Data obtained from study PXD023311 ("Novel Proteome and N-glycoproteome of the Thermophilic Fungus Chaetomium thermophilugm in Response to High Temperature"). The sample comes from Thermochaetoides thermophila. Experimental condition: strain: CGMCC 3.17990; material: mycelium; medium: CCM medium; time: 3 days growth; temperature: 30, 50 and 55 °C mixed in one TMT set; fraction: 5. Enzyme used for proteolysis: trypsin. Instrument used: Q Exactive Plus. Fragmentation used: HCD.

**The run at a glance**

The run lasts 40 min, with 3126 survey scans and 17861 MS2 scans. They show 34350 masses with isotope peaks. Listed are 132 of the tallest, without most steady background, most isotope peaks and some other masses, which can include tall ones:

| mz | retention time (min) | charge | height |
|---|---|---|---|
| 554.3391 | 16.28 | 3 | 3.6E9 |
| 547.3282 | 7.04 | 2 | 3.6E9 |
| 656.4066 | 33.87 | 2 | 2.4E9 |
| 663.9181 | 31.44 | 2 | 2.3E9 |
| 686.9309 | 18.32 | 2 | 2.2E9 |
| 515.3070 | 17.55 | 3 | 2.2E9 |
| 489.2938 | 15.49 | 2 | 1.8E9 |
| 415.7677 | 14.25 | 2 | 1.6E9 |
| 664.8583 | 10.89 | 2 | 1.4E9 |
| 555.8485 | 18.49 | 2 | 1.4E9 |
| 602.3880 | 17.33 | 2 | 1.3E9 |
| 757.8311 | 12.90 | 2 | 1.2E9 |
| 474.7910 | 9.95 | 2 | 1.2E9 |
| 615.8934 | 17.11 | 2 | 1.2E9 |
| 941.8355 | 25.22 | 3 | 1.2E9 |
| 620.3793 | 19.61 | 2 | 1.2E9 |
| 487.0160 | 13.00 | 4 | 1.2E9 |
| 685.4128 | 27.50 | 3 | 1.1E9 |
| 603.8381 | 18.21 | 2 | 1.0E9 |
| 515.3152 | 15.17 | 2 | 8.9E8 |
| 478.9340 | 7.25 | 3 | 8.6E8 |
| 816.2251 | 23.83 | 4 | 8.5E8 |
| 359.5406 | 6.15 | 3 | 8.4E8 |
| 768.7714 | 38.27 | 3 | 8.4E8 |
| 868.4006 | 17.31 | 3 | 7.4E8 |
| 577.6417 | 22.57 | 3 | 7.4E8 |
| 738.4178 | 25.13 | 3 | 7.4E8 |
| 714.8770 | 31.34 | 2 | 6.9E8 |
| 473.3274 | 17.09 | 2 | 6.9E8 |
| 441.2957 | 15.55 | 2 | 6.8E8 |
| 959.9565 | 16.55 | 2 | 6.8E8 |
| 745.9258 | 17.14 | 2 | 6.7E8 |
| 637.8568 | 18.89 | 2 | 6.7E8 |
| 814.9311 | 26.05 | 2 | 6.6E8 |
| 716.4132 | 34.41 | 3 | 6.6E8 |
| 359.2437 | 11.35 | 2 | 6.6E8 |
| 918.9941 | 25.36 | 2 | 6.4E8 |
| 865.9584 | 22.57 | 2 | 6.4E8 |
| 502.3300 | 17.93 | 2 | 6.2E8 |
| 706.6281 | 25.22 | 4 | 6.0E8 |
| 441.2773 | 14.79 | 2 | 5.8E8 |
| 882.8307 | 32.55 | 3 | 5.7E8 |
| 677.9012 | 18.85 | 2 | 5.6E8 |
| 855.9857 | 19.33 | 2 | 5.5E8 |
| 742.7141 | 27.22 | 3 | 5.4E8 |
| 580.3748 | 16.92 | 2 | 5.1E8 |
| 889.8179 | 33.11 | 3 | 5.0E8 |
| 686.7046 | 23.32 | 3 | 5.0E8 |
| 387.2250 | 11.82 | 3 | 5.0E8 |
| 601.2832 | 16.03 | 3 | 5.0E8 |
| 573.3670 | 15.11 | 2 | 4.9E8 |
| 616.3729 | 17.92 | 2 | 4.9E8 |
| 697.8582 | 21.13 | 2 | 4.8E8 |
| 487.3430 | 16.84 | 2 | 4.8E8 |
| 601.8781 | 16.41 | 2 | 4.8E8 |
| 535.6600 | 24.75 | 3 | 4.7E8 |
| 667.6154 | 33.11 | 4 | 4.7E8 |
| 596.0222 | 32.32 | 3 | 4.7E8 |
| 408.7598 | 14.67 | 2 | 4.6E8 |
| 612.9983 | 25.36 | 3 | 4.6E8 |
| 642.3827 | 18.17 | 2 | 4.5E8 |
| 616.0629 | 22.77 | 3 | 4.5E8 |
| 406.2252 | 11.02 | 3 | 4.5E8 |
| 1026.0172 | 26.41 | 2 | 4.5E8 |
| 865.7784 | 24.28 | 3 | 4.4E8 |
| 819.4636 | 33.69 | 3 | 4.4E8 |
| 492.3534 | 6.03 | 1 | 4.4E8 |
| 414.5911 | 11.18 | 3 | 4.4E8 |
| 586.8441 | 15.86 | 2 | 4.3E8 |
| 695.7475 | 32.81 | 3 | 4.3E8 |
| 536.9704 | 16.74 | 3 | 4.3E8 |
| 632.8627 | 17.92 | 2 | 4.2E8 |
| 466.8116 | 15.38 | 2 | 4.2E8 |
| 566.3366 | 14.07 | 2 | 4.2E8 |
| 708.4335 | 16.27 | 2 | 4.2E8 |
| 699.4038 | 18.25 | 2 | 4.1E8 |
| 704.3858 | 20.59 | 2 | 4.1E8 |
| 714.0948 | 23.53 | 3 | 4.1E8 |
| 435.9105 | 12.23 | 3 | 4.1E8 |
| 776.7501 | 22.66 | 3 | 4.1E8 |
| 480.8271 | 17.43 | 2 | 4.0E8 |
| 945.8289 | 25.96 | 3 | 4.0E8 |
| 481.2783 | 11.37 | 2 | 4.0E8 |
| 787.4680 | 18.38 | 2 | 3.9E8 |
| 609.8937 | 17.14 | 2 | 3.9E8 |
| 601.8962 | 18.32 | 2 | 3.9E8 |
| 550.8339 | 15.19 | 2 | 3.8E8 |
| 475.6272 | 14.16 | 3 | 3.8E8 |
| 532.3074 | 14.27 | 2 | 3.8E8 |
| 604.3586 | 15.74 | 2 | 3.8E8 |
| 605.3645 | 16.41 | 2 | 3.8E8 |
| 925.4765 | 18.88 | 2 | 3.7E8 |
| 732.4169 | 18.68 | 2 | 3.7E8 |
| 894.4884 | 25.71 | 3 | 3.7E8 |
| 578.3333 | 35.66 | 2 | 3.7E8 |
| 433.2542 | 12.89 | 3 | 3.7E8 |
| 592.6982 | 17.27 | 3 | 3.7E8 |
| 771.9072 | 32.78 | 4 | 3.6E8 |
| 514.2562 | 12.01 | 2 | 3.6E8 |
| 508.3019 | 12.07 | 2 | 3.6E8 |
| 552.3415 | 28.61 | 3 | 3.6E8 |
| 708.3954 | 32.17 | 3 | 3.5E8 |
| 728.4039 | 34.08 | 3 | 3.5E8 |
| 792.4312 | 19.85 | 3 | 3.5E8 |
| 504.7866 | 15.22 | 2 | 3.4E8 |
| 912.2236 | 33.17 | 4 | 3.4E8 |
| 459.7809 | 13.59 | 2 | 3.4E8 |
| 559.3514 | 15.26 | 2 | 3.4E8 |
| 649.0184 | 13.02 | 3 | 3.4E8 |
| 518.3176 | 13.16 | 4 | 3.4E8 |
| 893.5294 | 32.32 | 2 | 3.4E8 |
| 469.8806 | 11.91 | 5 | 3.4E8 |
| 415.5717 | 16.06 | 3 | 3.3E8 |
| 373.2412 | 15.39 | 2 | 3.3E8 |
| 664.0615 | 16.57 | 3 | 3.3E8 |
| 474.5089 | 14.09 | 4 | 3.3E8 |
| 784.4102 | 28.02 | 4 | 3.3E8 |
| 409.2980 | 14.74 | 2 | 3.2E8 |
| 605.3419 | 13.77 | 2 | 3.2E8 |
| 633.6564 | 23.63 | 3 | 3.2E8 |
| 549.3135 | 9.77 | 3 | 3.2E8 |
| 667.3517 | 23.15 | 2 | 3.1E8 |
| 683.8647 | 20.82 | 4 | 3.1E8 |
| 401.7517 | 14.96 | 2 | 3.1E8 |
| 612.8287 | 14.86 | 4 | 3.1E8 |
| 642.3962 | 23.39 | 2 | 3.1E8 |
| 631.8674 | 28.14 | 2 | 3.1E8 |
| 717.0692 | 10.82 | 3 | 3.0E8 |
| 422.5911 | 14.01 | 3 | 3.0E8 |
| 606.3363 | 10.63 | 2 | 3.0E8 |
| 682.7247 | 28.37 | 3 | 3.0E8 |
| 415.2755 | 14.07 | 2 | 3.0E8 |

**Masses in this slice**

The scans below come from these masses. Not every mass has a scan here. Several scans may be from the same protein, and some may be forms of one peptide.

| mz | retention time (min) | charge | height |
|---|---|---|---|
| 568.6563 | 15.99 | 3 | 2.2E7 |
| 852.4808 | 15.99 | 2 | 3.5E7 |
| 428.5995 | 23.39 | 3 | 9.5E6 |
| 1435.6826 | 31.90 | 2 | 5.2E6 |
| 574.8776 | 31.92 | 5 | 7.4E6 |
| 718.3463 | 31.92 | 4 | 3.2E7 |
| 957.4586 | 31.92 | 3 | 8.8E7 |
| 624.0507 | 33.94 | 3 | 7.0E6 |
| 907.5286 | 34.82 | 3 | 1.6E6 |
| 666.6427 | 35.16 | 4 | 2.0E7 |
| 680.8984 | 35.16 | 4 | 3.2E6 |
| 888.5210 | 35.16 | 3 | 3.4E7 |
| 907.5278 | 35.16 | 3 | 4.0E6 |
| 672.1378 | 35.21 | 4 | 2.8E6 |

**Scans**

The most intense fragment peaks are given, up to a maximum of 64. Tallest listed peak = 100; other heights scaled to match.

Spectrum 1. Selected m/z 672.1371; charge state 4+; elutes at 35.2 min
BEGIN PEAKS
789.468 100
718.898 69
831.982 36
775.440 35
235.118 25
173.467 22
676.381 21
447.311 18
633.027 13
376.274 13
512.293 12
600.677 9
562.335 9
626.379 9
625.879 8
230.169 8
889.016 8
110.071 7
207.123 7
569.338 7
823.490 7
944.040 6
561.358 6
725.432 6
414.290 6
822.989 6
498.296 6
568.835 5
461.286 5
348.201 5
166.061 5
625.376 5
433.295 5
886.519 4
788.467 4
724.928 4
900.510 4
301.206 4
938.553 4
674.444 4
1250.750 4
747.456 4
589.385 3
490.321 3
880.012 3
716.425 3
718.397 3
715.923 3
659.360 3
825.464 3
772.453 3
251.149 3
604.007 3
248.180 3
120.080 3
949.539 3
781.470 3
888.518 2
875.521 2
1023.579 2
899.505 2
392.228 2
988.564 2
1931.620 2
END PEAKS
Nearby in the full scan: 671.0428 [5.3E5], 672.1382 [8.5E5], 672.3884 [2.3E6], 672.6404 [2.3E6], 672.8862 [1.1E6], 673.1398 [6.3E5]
Marked peaks: -
Peptide: no peptide assigned

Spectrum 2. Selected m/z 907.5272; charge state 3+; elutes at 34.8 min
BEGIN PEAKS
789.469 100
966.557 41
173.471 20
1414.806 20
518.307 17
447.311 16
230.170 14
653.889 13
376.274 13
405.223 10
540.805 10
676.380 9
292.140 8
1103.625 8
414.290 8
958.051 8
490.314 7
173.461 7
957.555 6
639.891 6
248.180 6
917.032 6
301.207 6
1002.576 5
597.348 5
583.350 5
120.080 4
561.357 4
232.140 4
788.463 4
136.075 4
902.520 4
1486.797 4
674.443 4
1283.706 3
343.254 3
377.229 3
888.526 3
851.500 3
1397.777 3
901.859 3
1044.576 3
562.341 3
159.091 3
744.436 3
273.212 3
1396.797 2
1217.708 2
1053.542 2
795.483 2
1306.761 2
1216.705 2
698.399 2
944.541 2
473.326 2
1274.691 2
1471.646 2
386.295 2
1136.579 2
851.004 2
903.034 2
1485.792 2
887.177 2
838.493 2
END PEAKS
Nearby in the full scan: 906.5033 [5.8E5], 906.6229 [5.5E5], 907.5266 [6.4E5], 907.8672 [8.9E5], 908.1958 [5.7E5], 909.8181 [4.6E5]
Marked peaks:
376.274 → y1 +K[TMT6plex]
447.311 → y2 +A
562.341 → y3 +D
676.380 → y4 +N
888.526 → y6 +VL
1002.576 → y7 +N
1103.625 → y8 +T
1216.705 → y9 +L
1414.806 → y11 +PT
301.207 → b1 +[TMT6plex]-A
414.290 → b2 +I
561.357 → b3 +F
674.443 → b4 +L
789.469 → b5 +D
540.805 → b7^2+ +PH[Carbamidomethyl]
597.348 → b8^2+ +L
1306.761 → b9 +L
653.889 → b9^2+
917.032 → b14^2+
966.557 → b15^2+ +V
1396.797 → y11-18
1397.777 → y11-17
851.004 → b13-18^2+
957.555 → b15-18^2+
958.051 → b15-17^2+
273.212 → a1
386.295 → a2
901.859 → precursor-17^3+
292.140 → internal PH[Carbamidomethyl]
405.223 → internal PH[Carbamidomethyl]L
518.307 → internal PH[Carbamidomethyl]LL
120.080 → imm(F)
230.170 → intact tag
851.500 → b13-18^2+ 13C
1217.708 → y9 13C
Peptide: [TMT6plex]-AIFLDPH[Carbamidomethyl]LLPTLTNVLNDAK[TMT6plex] (0.60); [TMT6plex]-AIFLD[Carbamidomethyl]PHLLPTLTNVLNDAK[TMT6plex] (0.10); none of these (0.30)
The peaks do not settle the modification site.
Source protein: AMP-dependent synthetase/ligase domain-containing protein (CTHT_0030170, G0S3P9, Chaetomium thermophilum), if the peptide is right

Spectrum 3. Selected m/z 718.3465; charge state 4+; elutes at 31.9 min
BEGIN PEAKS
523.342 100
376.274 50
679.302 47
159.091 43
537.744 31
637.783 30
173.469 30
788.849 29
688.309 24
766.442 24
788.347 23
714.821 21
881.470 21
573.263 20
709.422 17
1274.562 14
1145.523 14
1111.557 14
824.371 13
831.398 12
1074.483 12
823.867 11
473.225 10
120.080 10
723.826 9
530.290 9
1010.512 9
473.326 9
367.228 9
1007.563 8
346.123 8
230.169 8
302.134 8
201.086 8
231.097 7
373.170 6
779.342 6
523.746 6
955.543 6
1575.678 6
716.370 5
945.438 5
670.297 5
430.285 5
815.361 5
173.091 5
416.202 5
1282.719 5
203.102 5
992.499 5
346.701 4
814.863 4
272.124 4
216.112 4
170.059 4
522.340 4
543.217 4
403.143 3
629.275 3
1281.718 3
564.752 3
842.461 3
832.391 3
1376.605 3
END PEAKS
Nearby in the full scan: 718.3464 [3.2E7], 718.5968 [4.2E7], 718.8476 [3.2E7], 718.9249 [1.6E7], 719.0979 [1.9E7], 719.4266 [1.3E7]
Marked peaks:
376.274 → y1 +K[TMT6plex]
523.342 → y2 +F
709.422 → y3 +W
766.442 → y4 +G
881.470 → y5 +D
1010.512 → y6 +E
1111.557 → y7 +T
367.228 → b1 +[TMT6plex]-H
530.290 → b2 +Y
716.370 → b3 +W
831.398 → b4 +D
416.202 → b4^2+
945.438 → b5 +N
473.225 → b5^2+
1074.483 → b6 +E
537.744 → b6^2+
1145.523 → b7 +A
573.263 → b7^2+
1274.562 → b8 +E
637.783 → b8^2+
688.309 → b9^2+ +T
723.826 → b10^2+ +A
1575.678 → b11 +E
788.347 → b11^2+
823.867 → b12^2+ +A
346.701 → y3-17^2+
992.499 → y6-18
564.752 → b7-17^2+
629.275 → b8-17^2+
679.302 → b9-18^2+
714.821 → b10-18^2+
779.342 → b11-18^2+
814.863 → b12-18^2+
173.091 → internal TA
201.086 → internal EA
203.102 → internal ET-28
231.097 → internal ET
272.124 → internal AEA
302.134 → internal AET
346.123 → internal TED
373.170 → internal AETA
403.143 → internal TEDG
120.080 → imm(F)
159.091 → imm(W)
230.169 → intact tag
788.849 → b11^2+ 13C
815.361 → b12-18^2+ 13C
824.371 → b12^2+ 13C
Peptide: [TMT6plex]-HYWDNEAETAEAITEDGWFK[TMT6plex] (0.99)
Source protein: AMP-dependent synthetase/ligase domain-containing protein (CTHT_0030170, G0S3P9, Chaetomium thermophilum)

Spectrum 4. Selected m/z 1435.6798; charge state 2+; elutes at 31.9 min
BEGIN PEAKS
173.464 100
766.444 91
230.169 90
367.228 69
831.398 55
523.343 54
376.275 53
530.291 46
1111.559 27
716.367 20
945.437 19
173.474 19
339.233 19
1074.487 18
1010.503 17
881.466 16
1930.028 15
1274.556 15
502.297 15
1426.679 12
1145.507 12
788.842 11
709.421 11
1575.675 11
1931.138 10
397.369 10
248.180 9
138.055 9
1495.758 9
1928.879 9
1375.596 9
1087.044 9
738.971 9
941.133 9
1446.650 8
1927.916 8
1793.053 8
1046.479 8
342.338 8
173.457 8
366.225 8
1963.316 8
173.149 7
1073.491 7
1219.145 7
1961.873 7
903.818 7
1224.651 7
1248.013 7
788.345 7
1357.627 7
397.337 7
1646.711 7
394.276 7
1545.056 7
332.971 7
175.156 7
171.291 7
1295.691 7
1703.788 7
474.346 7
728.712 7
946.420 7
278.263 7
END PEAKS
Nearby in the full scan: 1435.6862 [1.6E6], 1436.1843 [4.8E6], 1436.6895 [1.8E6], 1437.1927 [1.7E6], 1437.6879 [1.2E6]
The same neutral mass as scan 3, in a different charge state and at about the same time. Recurring here: that scan's b11^2+, y1, y2, y3, y4, y5, y6 and y7.
Marked peaks:
376.275 → y1 +K[TMT6plex]
523.343 → y2 +F
709.421 → y3 +W
766.444 → y4 +G
881.466 → y5 +D
1010.503 → y6 +E
1111.559 → y7 +T
1224.651 → y8 +I
1295.691 → y9 +A
1495.758 → y11 +AE
367.228 → b1 +[TMT6plex]-H
530.291 → b2 +Y
716.367 → b3 +W
831.398 → b4 +D
945.437 → b5 +N
1074.487 → b6 +E
1145.507 → b7 +A
1274.556 → b8 +E
1375.596 → b9 +T
1446.650 → b10 +A
1575.675 → b11 +E
788.345 → b11^2+
1646.711 → b12 +A
339.233 → a1
502.297 → a2
1046.479 → a6
1426.679 → precursor-18^2+
230.169 → intact tag
788.842 → b11^2+ 13C
Peptide: [TMT6plex]-HYWDNEAETAEAITEDGWFK[TMT6plex] (0.99)
Source protein: AMP-dependent synthetase/ligase domain-containing protein (CTHT_0030170, G0S3P9, Chaetomium thermophilum)

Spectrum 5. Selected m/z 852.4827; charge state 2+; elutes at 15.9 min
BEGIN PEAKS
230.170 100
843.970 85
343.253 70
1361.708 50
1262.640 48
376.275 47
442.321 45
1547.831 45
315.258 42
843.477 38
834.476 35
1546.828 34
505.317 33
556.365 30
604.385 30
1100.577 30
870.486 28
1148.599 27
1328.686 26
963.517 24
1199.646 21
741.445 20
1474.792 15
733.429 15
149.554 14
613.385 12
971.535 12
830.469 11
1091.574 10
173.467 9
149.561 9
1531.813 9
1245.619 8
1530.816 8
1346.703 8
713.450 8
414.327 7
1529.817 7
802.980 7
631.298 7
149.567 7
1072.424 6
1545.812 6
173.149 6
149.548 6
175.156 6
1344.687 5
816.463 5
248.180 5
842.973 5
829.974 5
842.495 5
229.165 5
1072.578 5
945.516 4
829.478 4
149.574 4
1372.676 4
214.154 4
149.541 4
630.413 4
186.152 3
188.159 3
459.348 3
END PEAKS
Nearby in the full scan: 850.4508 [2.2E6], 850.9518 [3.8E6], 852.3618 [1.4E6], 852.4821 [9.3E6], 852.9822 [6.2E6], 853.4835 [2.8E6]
Marked peaks:
376.275 → y1 +K[TMT6plex]
505.317 → y2 +E
604.385 → y3 +V
733.429 → y4 +E
834.476 → y5 +T
963.517 → y6 +E
1091.574 → y7 +Q
1148.599 → y8 +G
1262.640 → y9 +N
1361.708 → y10 +V
343.253 → b1 +[TMT6plex]-I
442.321 → b2 +V
556.365 → b3 +N
613.385 → b4 +G
741.445 → b5 +Q
870.486 → b6 +E
971.535 → b7 +T
1100.577 → b8 +E
1199.646 → b9 +V
1328.686 → b10 +E
816.463 → y5-18
1245.619 → y9-17
1344.687 → y10-17
315.258 → a1
414.327 → a2
713.450 → a5
842.495 → a6
1072.578 → a8
843.477 → precursor-18^2+
843.970 → precursor-17^2+
230.170 → intact tag
Peptide: [TMT6plex]-IVNGQETEVEK[TMT6plex] (0.99)
Source protein: AMP-dependent synthetase/ligase domain-containing protein (CTHT_0030170, G0S3P9, Chaetomium thermophilum)

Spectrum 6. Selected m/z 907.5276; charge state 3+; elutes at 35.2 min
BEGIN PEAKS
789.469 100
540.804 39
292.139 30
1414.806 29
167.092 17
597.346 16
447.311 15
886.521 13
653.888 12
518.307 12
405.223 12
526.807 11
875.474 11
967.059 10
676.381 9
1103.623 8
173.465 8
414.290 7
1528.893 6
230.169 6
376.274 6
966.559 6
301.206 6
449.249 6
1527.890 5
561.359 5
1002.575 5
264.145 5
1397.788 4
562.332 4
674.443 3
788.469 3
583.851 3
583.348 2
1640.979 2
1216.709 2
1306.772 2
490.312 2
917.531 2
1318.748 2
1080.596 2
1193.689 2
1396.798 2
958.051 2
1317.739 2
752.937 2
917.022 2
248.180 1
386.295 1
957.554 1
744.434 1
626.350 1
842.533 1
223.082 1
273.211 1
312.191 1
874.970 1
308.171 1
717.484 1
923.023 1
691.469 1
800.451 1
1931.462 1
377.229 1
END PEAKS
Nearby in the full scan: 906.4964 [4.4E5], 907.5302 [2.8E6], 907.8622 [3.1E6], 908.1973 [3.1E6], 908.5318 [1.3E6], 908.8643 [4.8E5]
Marked peaks:
376.274 → y1 +K[TMT6plex]
447.311 → y2 +A
676.381 → y4 +ND
1002.575 → y7 +NVL
1103.623 → y8 +T
1216.709 → y9 +L
1414.806 → y11 +PT
1527.890 → y12 +L
1640.979 → y13 +L
301.206 → b1 +[TMT6plex]-A
414.290 → b2 +I
561.359 → b3 +F
674.443 → b4 +L
789.469 → b5 +D
886.521 → b6 +P
1080.596 → b7 +H[Carbamidomethyl]
540.804 → b7^2+
1193.689 → b8 +L
597.346 → b8^2+
1306.772 → b9 +L
653.888 → b9^2+
752.937 → b11^2+ +PT
917.022 → b14^2+ +LTN
966.559 → b15^2+ +V
1396.798 → y11-18
1397.788 → y11-17
957.554 → b15-18^2+
958.051 → b15-17^2+
273.211 → a1
386.295 → a2
264.145 → internal PH[Carbamidomethyl]-28
292.139 → internal PH[Carbamidomethyl]
308.171 → internal H[Carbamidomethyl]L
312.191 → internal LPT
405.223 → internal PH[Carbamidomethyl]L
518.307 → internal PH[Carbamidomethyl]LL
626.350 → internal PTLTNV
230.169 → intact tag
917.531 → b14^2+ 13C
967.059 → b15^2+ 13C
1528.893 → y12 13C
Peptide: [TMT6plex]-AIFLDPH[Carbamidomethyl]LLPTLTNVLNDAK[TMT6plex] (0.90)
Source protein: AMP-dependent synthetase/ligase domain-containing protein (CTHT_0030170, G0S3P9, Chaetomium thermophilum)

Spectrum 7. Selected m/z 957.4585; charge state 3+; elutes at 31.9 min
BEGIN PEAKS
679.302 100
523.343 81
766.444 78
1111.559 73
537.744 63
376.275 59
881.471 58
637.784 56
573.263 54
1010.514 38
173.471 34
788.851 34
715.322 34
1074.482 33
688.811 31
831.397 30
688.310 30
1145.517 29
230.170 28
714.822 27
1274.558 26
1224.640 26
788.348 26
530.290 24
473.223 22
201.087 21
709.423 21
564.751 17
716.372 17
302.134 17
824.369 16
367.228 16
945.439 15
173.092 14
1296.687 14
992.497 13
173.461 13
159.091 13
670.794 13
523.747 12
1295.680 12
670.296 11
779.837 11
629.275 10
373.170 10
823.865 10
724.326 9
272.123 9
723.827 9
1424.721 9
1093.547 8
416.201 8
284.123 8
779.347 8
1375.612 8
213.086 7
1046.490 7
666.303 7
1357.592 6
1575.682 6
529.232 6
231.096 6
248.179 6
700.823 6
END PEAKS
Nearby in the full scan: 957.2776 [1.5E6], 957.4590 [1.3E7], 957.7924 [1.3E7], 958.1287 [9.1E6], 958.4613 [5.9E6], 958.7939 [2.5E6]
The same neutral mass as scan 3, in a different charge state and at about the same time. The peaks in common include that scan's b12^2+, y1, y2, y3, y4, y5, y6 and y7.
Marked peaks:
376.275 → y1 +K[TMT6plex]
523.343 → y2 +F
709.423 → y3 +W
766.444 → y4 +G
881.471 → y5 +D
1010.514 → y6 +E
1111.559 → y7 +T
1224.640 → y8 +I
1295.680 → y9 +A
1424.721 → y10 +E
367.228 → b1 +[TMT6plex]-H
530.290 → b2 +Y
716.372 → b3 +W
831.397 → b4 +D
416.201 → b4^2+
945.439 → b5 +N
473.223 → b5^2+
1074.482 → b6 +E
537.744 → b6^2+
1145.517 → b7 +A
573.263 → b7^2+
1274.558 → b8 +E
637.784 → b8^2+
1375.612 → b9 +T
688.310 → b9^2+
723.827 → b10^2+ +A
1575.682 → b11 +E
788.348 → b11^2+
823.865 → b12^2+ +A
992.497 → y6-18
1093.547 → y7-18
529.232 → b6-17^2+
564.751 → b7-17^2+
629.275 → b8-17^2+
1357.592 → b9-18
679.302 → b9-18^2+
714.822 → b10-18^2+
779.347 → b11-18^2+
779.837 → b11-17^2+
1046.490 → a6
173.092 → internal TA
201.087 → internal EA
213.086 → internal ET-18
231.096 → internal ET
272.123 → internal AEA
284.123 → internal AET-18
302.134 → internal AET
373.170 → internal AETA
159.091 → imm(W)
230.170 → intact tag
688.811 → b9^2+ 13C
715.322 → b10-18^2+ 13C
724.326 → b10^2+ 13C
788.851 → b11^2+ 13C
824.369 → b12^2+ 13C
1296.687 → y9 13C
Peptide: [TMT6plex]-HYWDNEAETAEAITEDGWFK[TMT6plex] (0.99)
Source protein: AMP-dependent synthetase/ligase domain-containing protein (CTHT_0030170, G0S3P9, Chaetomium thermophilum)

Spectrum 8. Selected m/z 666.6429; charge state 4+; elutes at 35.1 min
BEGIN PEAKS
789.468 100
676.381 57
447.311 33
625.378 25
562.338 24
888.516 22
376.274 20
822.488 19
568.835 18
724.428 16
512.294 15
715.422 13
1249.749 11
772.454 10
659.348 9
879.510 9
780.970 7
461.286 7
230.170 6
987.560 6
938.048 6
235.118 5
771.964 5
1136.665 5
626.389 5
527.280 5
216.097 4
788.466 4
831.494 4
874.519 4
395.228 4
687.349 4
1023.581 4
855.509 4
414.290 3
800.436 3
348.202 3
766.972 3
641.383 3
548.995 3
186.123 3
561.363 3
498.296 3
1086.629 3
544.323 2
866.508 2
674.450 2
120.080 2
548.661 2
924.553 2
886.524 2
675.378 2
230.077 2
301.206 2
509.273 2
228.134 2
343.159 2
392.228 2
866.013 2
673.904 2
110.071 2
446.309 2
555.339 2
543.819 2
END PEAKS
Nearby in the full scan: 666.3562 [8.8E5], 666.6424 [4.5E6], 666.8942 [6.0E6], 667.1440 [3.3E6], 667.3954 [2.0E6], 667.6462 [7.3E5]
Against scan 6, this peptide measures about 57.02 Da lighter. Shared peaks include scan 6's b2, b3, b4, b5, b6, y1, y2 and y4. Moved by the same mass, divided by the ion's charge: scan 6's b7 to 1023.581, b7^2+ to 512.294, b8 to 1136.665, b8^2+ to 568.835, b9 to 1249.749.
Marked peaks:
376.274 → y1 +K[TMT6plex]
447.311 → y2 +A
562.338 → y3 +D
676.381 → y4 +N
301.206 → b1 +[TMT6plex]-A
414.290 → b2 +I
561.363 → b3 +F
674.450 → b4 +L
789.468 → b5 +D
886.524 → b6 +P
1023.581 → b7 +H
512.294 → b7^2+
1136.665 → b8 +L
568.835 → b8^2+
1249.749 → b9 +L
625.378 → b9^2+
673.904 → b10^2+ +P
724.428 → b11^2+ +T
780.970 → b12^2+ +L
831.494 → b13^2+ +T
888.516 → b14^2+ +N
938.048 → b15^2+ +V
544.323 → y3-18
715.422 → b11-18^2+
771.964 → b12-18^2+
822.488 → b13-18^2+
879.510 → b14-18^2+
216.097 → internal TN
228.134 → internal LN
230.077 → internal ND
235.118 → internal PH
343.159 → internal LND
348.202 → internal PHL
461.286 → internal PHLL
527.280 → internal PTLTN
110.071 → imm(H)
120.080 → imm(F)
230.170 → intact tag
Peptide: [TMT6plex]-AIFLDPHLLPTLTNVLNDAK[TMT6plex] (0.99)
Source protein: AMP-dependent synthetase/ligase domain-containing protein (CTHT_0030170, G0S3P9, Chaetomium thermophilum)

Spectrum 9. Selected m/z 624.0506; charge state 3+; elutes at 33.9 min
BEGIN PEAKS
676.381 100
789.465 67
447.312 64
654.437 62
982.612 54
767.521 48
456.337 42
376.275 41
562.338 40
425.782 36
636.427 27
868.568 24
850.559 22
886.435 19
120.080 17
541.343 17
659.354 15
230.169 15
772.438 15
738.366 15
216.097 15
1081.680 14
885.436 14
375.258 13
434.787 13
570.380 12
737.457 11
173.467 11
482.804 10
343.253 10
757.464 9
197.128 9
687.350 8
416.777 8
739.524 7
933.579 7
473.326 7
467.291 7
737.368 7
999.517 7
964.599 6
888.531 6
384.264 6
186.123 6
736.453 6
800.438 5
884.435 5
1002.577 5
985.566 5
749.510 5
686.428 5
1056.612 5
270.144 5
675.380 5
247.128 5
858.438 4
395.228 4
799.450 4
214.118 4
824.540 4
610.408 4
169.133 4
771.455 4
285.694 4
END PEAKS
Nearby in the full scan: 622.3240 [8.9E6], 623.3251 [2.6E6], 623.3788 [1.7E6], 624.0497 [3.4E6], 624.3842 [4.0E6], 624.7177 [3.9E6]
Against scan 8, this peptide measures about 793.41 Da lighter. The peaks in common include scan 8's y1, y2, y3 and y4. Shifted by that mass: that scan's b8 to 343.253 (b1 here), b9 to 456.337 (b2 here).
Marked peaks:
376.275 → y1 +K[TMT6plex]
447.312 → y2 +A
562.338 → y3 +D
676.381 → y4 +N
789.465 → y5 +L
888.531 → y6 +V
1002.577 → y7 +N
343.253 → b1 +[TMT6plex]-L
456.337 → b2 +L
654.437 → b4 +PT
767.521 → b5 +L
868.568 → b6 +T
982.612 → b7 +N
1081.680 → b8 +V
659.354 → y4-17
771.455 → y5-18
772.438 → y5-17
636.427 → b4-18
749.510 → b5-18
850.559 → b6-18
964.599 → b7-18
739.524 → a5
186.123 → internal NV-28
214.118 → internal NV
216.097 → internal TN
230.169 → intact tag
Peptide: [TMT6plex]-LLPTLTNVLNDAK[TMT6plex] (0.99)
Source protein: AMP-dependent synthetase/ligase domain-containing protein (CTHT_0030170, G0S3P9, Chaetomium thermophilum)

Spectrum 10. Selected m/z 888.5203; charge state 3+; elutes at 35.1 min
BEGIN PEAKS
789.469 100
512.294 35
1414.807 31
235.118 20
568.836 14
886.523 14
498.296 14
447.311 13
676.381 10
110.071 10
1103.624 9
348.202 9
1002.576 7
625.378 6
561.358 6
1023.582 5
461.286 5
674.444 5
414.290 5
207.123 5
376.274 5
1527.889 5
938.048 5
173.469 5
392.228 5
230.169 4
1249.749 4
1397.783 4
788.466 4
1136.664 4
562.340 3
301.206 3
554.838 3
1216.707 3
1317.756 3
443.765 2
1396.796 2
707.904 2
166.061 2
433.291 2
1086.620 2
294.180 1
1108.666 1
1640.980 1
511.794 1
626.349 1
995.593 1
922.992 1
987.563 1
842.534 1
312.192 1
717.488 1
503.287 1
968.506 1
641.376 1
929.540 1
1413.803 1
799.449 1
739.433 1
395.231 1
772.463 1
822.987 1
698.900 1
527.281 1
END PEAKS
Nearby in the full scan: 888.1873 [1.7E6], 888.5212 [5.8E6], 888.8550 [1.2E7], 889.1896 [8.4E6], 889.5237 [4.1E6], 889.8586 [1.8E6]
The same neutral mass as scan 8, at another charge and at about the same time. Recurring here: that scan's b8^2+, b9, b9^2+, b15^2+, y1, y2, y3 and y4.
Marked peaks:
376.274 → y1 +K[TMT6plex]
447.311 → y2 +A
562.340 → y3 +D
676.381 → y4 +N
1002.576 → y7 +NVL
1103.624 → y8 +T
1216.707 → y9 +L
1317.756 → y10 +T
1414.807 → y11 +P
707.904 → y11^2+
1527.889 → y12 +L
1640.980 → y13 +L
301.206 → b1 +[TMT6plex]-A
414.290 → b2 +I
561.358 → b3 +F
674.444 → b4 +L
789.469 → b5 +D
886.523 → b6 +P
1023.582 → b7 +H
512.294 → b7^2+
1136.664 → b8 +L
568.836 → b8^2+
1249.749 → b9 +L
625.378 → b9^2+
938.048 → b15^2+
1396.796 → y11-18
1397.783 → y11-17
698.900 → y11-18^2+
503.287 → b7-18^2+
929.540 → b15-17^2+
1108.666 → a8
207.123 → internal PH-28
235.118 → internal PH
294.180 → internal LPT-18
312.192 → internal LPT
348.202 → internal PHL
461.286 → internal PHLL
527.281 → internal PTLTN
626.349 → internal PTLTNV
110.071 → imm(H)
230.169 → intact tag
Peptide: [TMT6plex]-AIFLDPHLLPTLTNVLNDAK[TMT6plex] (0.99)
Source protein: AMP-dependent synthetase/ligase domain-containing protein (CTHT_0030170, G0S3P9, Chaetomium thermophilum)

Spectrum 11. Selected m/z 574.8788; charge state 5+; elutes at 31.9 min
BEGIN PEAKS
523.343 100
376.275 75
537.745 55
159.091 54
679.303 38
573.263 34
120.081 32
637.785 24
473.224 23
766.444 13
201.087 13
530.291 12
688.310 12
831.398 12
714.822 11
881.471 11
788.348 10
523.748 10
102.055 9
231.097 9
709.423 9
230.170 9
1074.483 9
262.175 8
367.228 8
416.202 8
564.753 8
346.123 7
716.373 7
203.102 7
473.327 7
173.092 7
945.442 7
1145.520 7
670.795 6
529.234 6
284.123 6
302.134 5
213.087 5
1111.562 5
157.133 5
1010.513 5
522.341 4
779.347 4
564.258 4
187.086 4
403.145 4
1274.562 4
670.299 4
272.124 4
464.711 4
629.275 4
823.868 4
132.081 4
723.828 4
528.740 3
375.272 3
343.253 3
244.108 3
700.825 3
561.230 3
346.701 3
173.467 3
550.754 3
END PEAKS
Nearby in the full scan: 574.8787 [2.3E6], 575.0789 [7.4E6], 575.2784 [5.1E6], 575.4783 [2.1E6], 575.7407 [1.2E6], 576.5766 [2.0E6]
The same neutral mass as scan 3, at another charge and at about the same time. Shared peaks include that scan's b12^2+, y1, y2, y3, y4, y5, y6 and y7.
Marked peaks:
376.275 → y1 +K[TMT6plex]
523.343 → y2 +F
262.175 → y2^2+
709.423 → y3 +W
766.444 → y4 +G
881.471 → y5 +D
1010.513 → y6 +E
1111.562 → y7 +T
367.228 → b1 +[TMT6plex]-H
530.291 → b2 +Y
716.373 → b3 +W
831.398 → b4 +D
416.202 → b4^2+
945.442 → b5 +N
473.224 → b5^2+
1074.483 → b6 +E
537.745 → b6^2+
1145.520 → b7 +A
573.263 → b7^2+
1274.562 → b8 +E
637.785 → b8^2+
688.310 → b9^2+ +T
723.828 → b10^2+ +A
788.348 → b11^2+ +E
823.868 → b12^2+ +A
346.701 → y3-17^2+
464.711 → b5-17^2+
528.740 → b6-18^2+
529.234 → b6-17^2+
564.258 → b7-18^2+
564.753 → b7-17^2+
629.275 → b8-17^2+
679.303 → b9-18^2+
714.822 → b10-18^2+
779.347 → b11-18^2+
173.092 → internal TA
201.087 → internal EA
203.102 → internal ET-28
213.087 → internal ET-18
231.097 → internal ET
244.108 → internal GW
272.124 → internal AEA
284.123 → internal AET-18
302.134 → internal AET
346.123 → internal TED
403.145 → internal TEDG
102.055 → imm(E)
120.081 → imm(F)
159.091 → imm(W)
230.170 → intact tag
Peptide: [TMT6plex]-HYWDNEAETAEAITEDGWFK[TMT6plex] (0.99)
Source protein: AMP-dependent synthetase/ligase domain-containing protein (CTHT_0030170, G0S3P9, Chaetomium thermophilum)

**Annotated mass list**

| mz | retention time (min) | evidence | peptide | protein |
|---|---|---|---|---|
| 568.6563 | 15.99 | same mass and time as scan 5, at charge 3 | [TMT6plex]-IVNGQETEVEK[TMT6plex] | AMP-dependent synthetase/ligase domain-containing protein (G0S3P9) |
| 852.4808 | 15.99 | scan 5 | [TMT6plex]-IVNGQETEVEK[TMT6plex] | AMP-dependent synthetase/ligase domain-containing protein (G0S3P9) |
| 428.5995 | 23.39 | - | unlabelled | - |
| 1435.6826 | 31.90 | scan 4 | [TMT6plex]-HYWDNEAETAEAITEDGWFK[TMT6plex] | AMP-dependent synthetase/ligase domain-containing protein (G0S3P9) |
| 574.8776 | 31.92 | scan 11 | [TMT6plex]-HYWDNEAETAEAITEDGWFK[TMT6plex] | AMP-dependent synthetase/ligase domain-containing protein (G0S3P9) |
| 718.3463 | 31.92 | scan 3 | [TMT6plex]-HYWDNEAETAEAITEDGWFK[TMT6plex] | AMP-dependent synthetase/ligase domain-containing protein (G0S3P9) |
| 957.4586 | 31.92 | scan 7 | [TMT6plex]-HYWDNEAETAEAITEDGWFK[TMT6plex] | AMP-dependent synthetase/ligase domain-containing protein (G0S3P9) |
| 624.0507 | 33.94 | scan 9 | [TMT6plex]-LLPTLTNVLNDAK[TMT6plex] | AMP-dependent synthetase/ligase domain-containing protein (G0S3P9) |
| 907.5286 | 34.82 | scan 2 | [TMT6plex]-AIFLDPH[Carbamidomethyl]LLPTLTNVLNDAK[TMT6plex] (uncertain) | AMP-dependent synthetase/ligase domain-containing protein (G0S3P9), if the peptide is right |
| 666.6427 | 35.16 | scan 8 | [TMT6plex]-AIFLDPHLLPTLTNVLNDAK[TMT6plex] | AMP-dependent synthetase/ligase domain-containing protein (G0S3P9) |
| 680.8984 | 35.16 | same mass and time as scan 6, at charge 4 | [TMT6plex]-AIFLDPH[Carbamidomethyl]LLPTLTNVLNDAK[TMT6plex] | AMP-dependent synthetase/ligase domain-containing protein (G0S3P9) |
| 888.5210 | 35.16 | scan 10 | [TMT6plex]-AIFLDPHLLPTLTNVLNDAK[TMT6plex] | AMP-dependent synthetase/ligase domain-containing protein (G0S3P9) |
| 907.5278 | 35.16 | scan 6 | [TMT6plex]-AIFLDPH[Carbamidomethyl]LLPTLTNVLNDAK[TMT6plex] | AMP-dependent synthetase/ligase domain-containing protein (G0S3P9) |
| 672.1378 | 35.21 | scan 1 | unlabelled | - |

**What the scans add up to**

- Scans 3, 4, 5, 6, 7, 8, 9, 10 and 11: 4 peptides of AMP-dependent synthetase/ligase domain-containing protein (CTHT_0030170, G0S3P9, Chaetomium thermophilum). These scans cover residues 90-100, 187-206 and 516-535 of its 694 residues. Scan 2 may belong here too.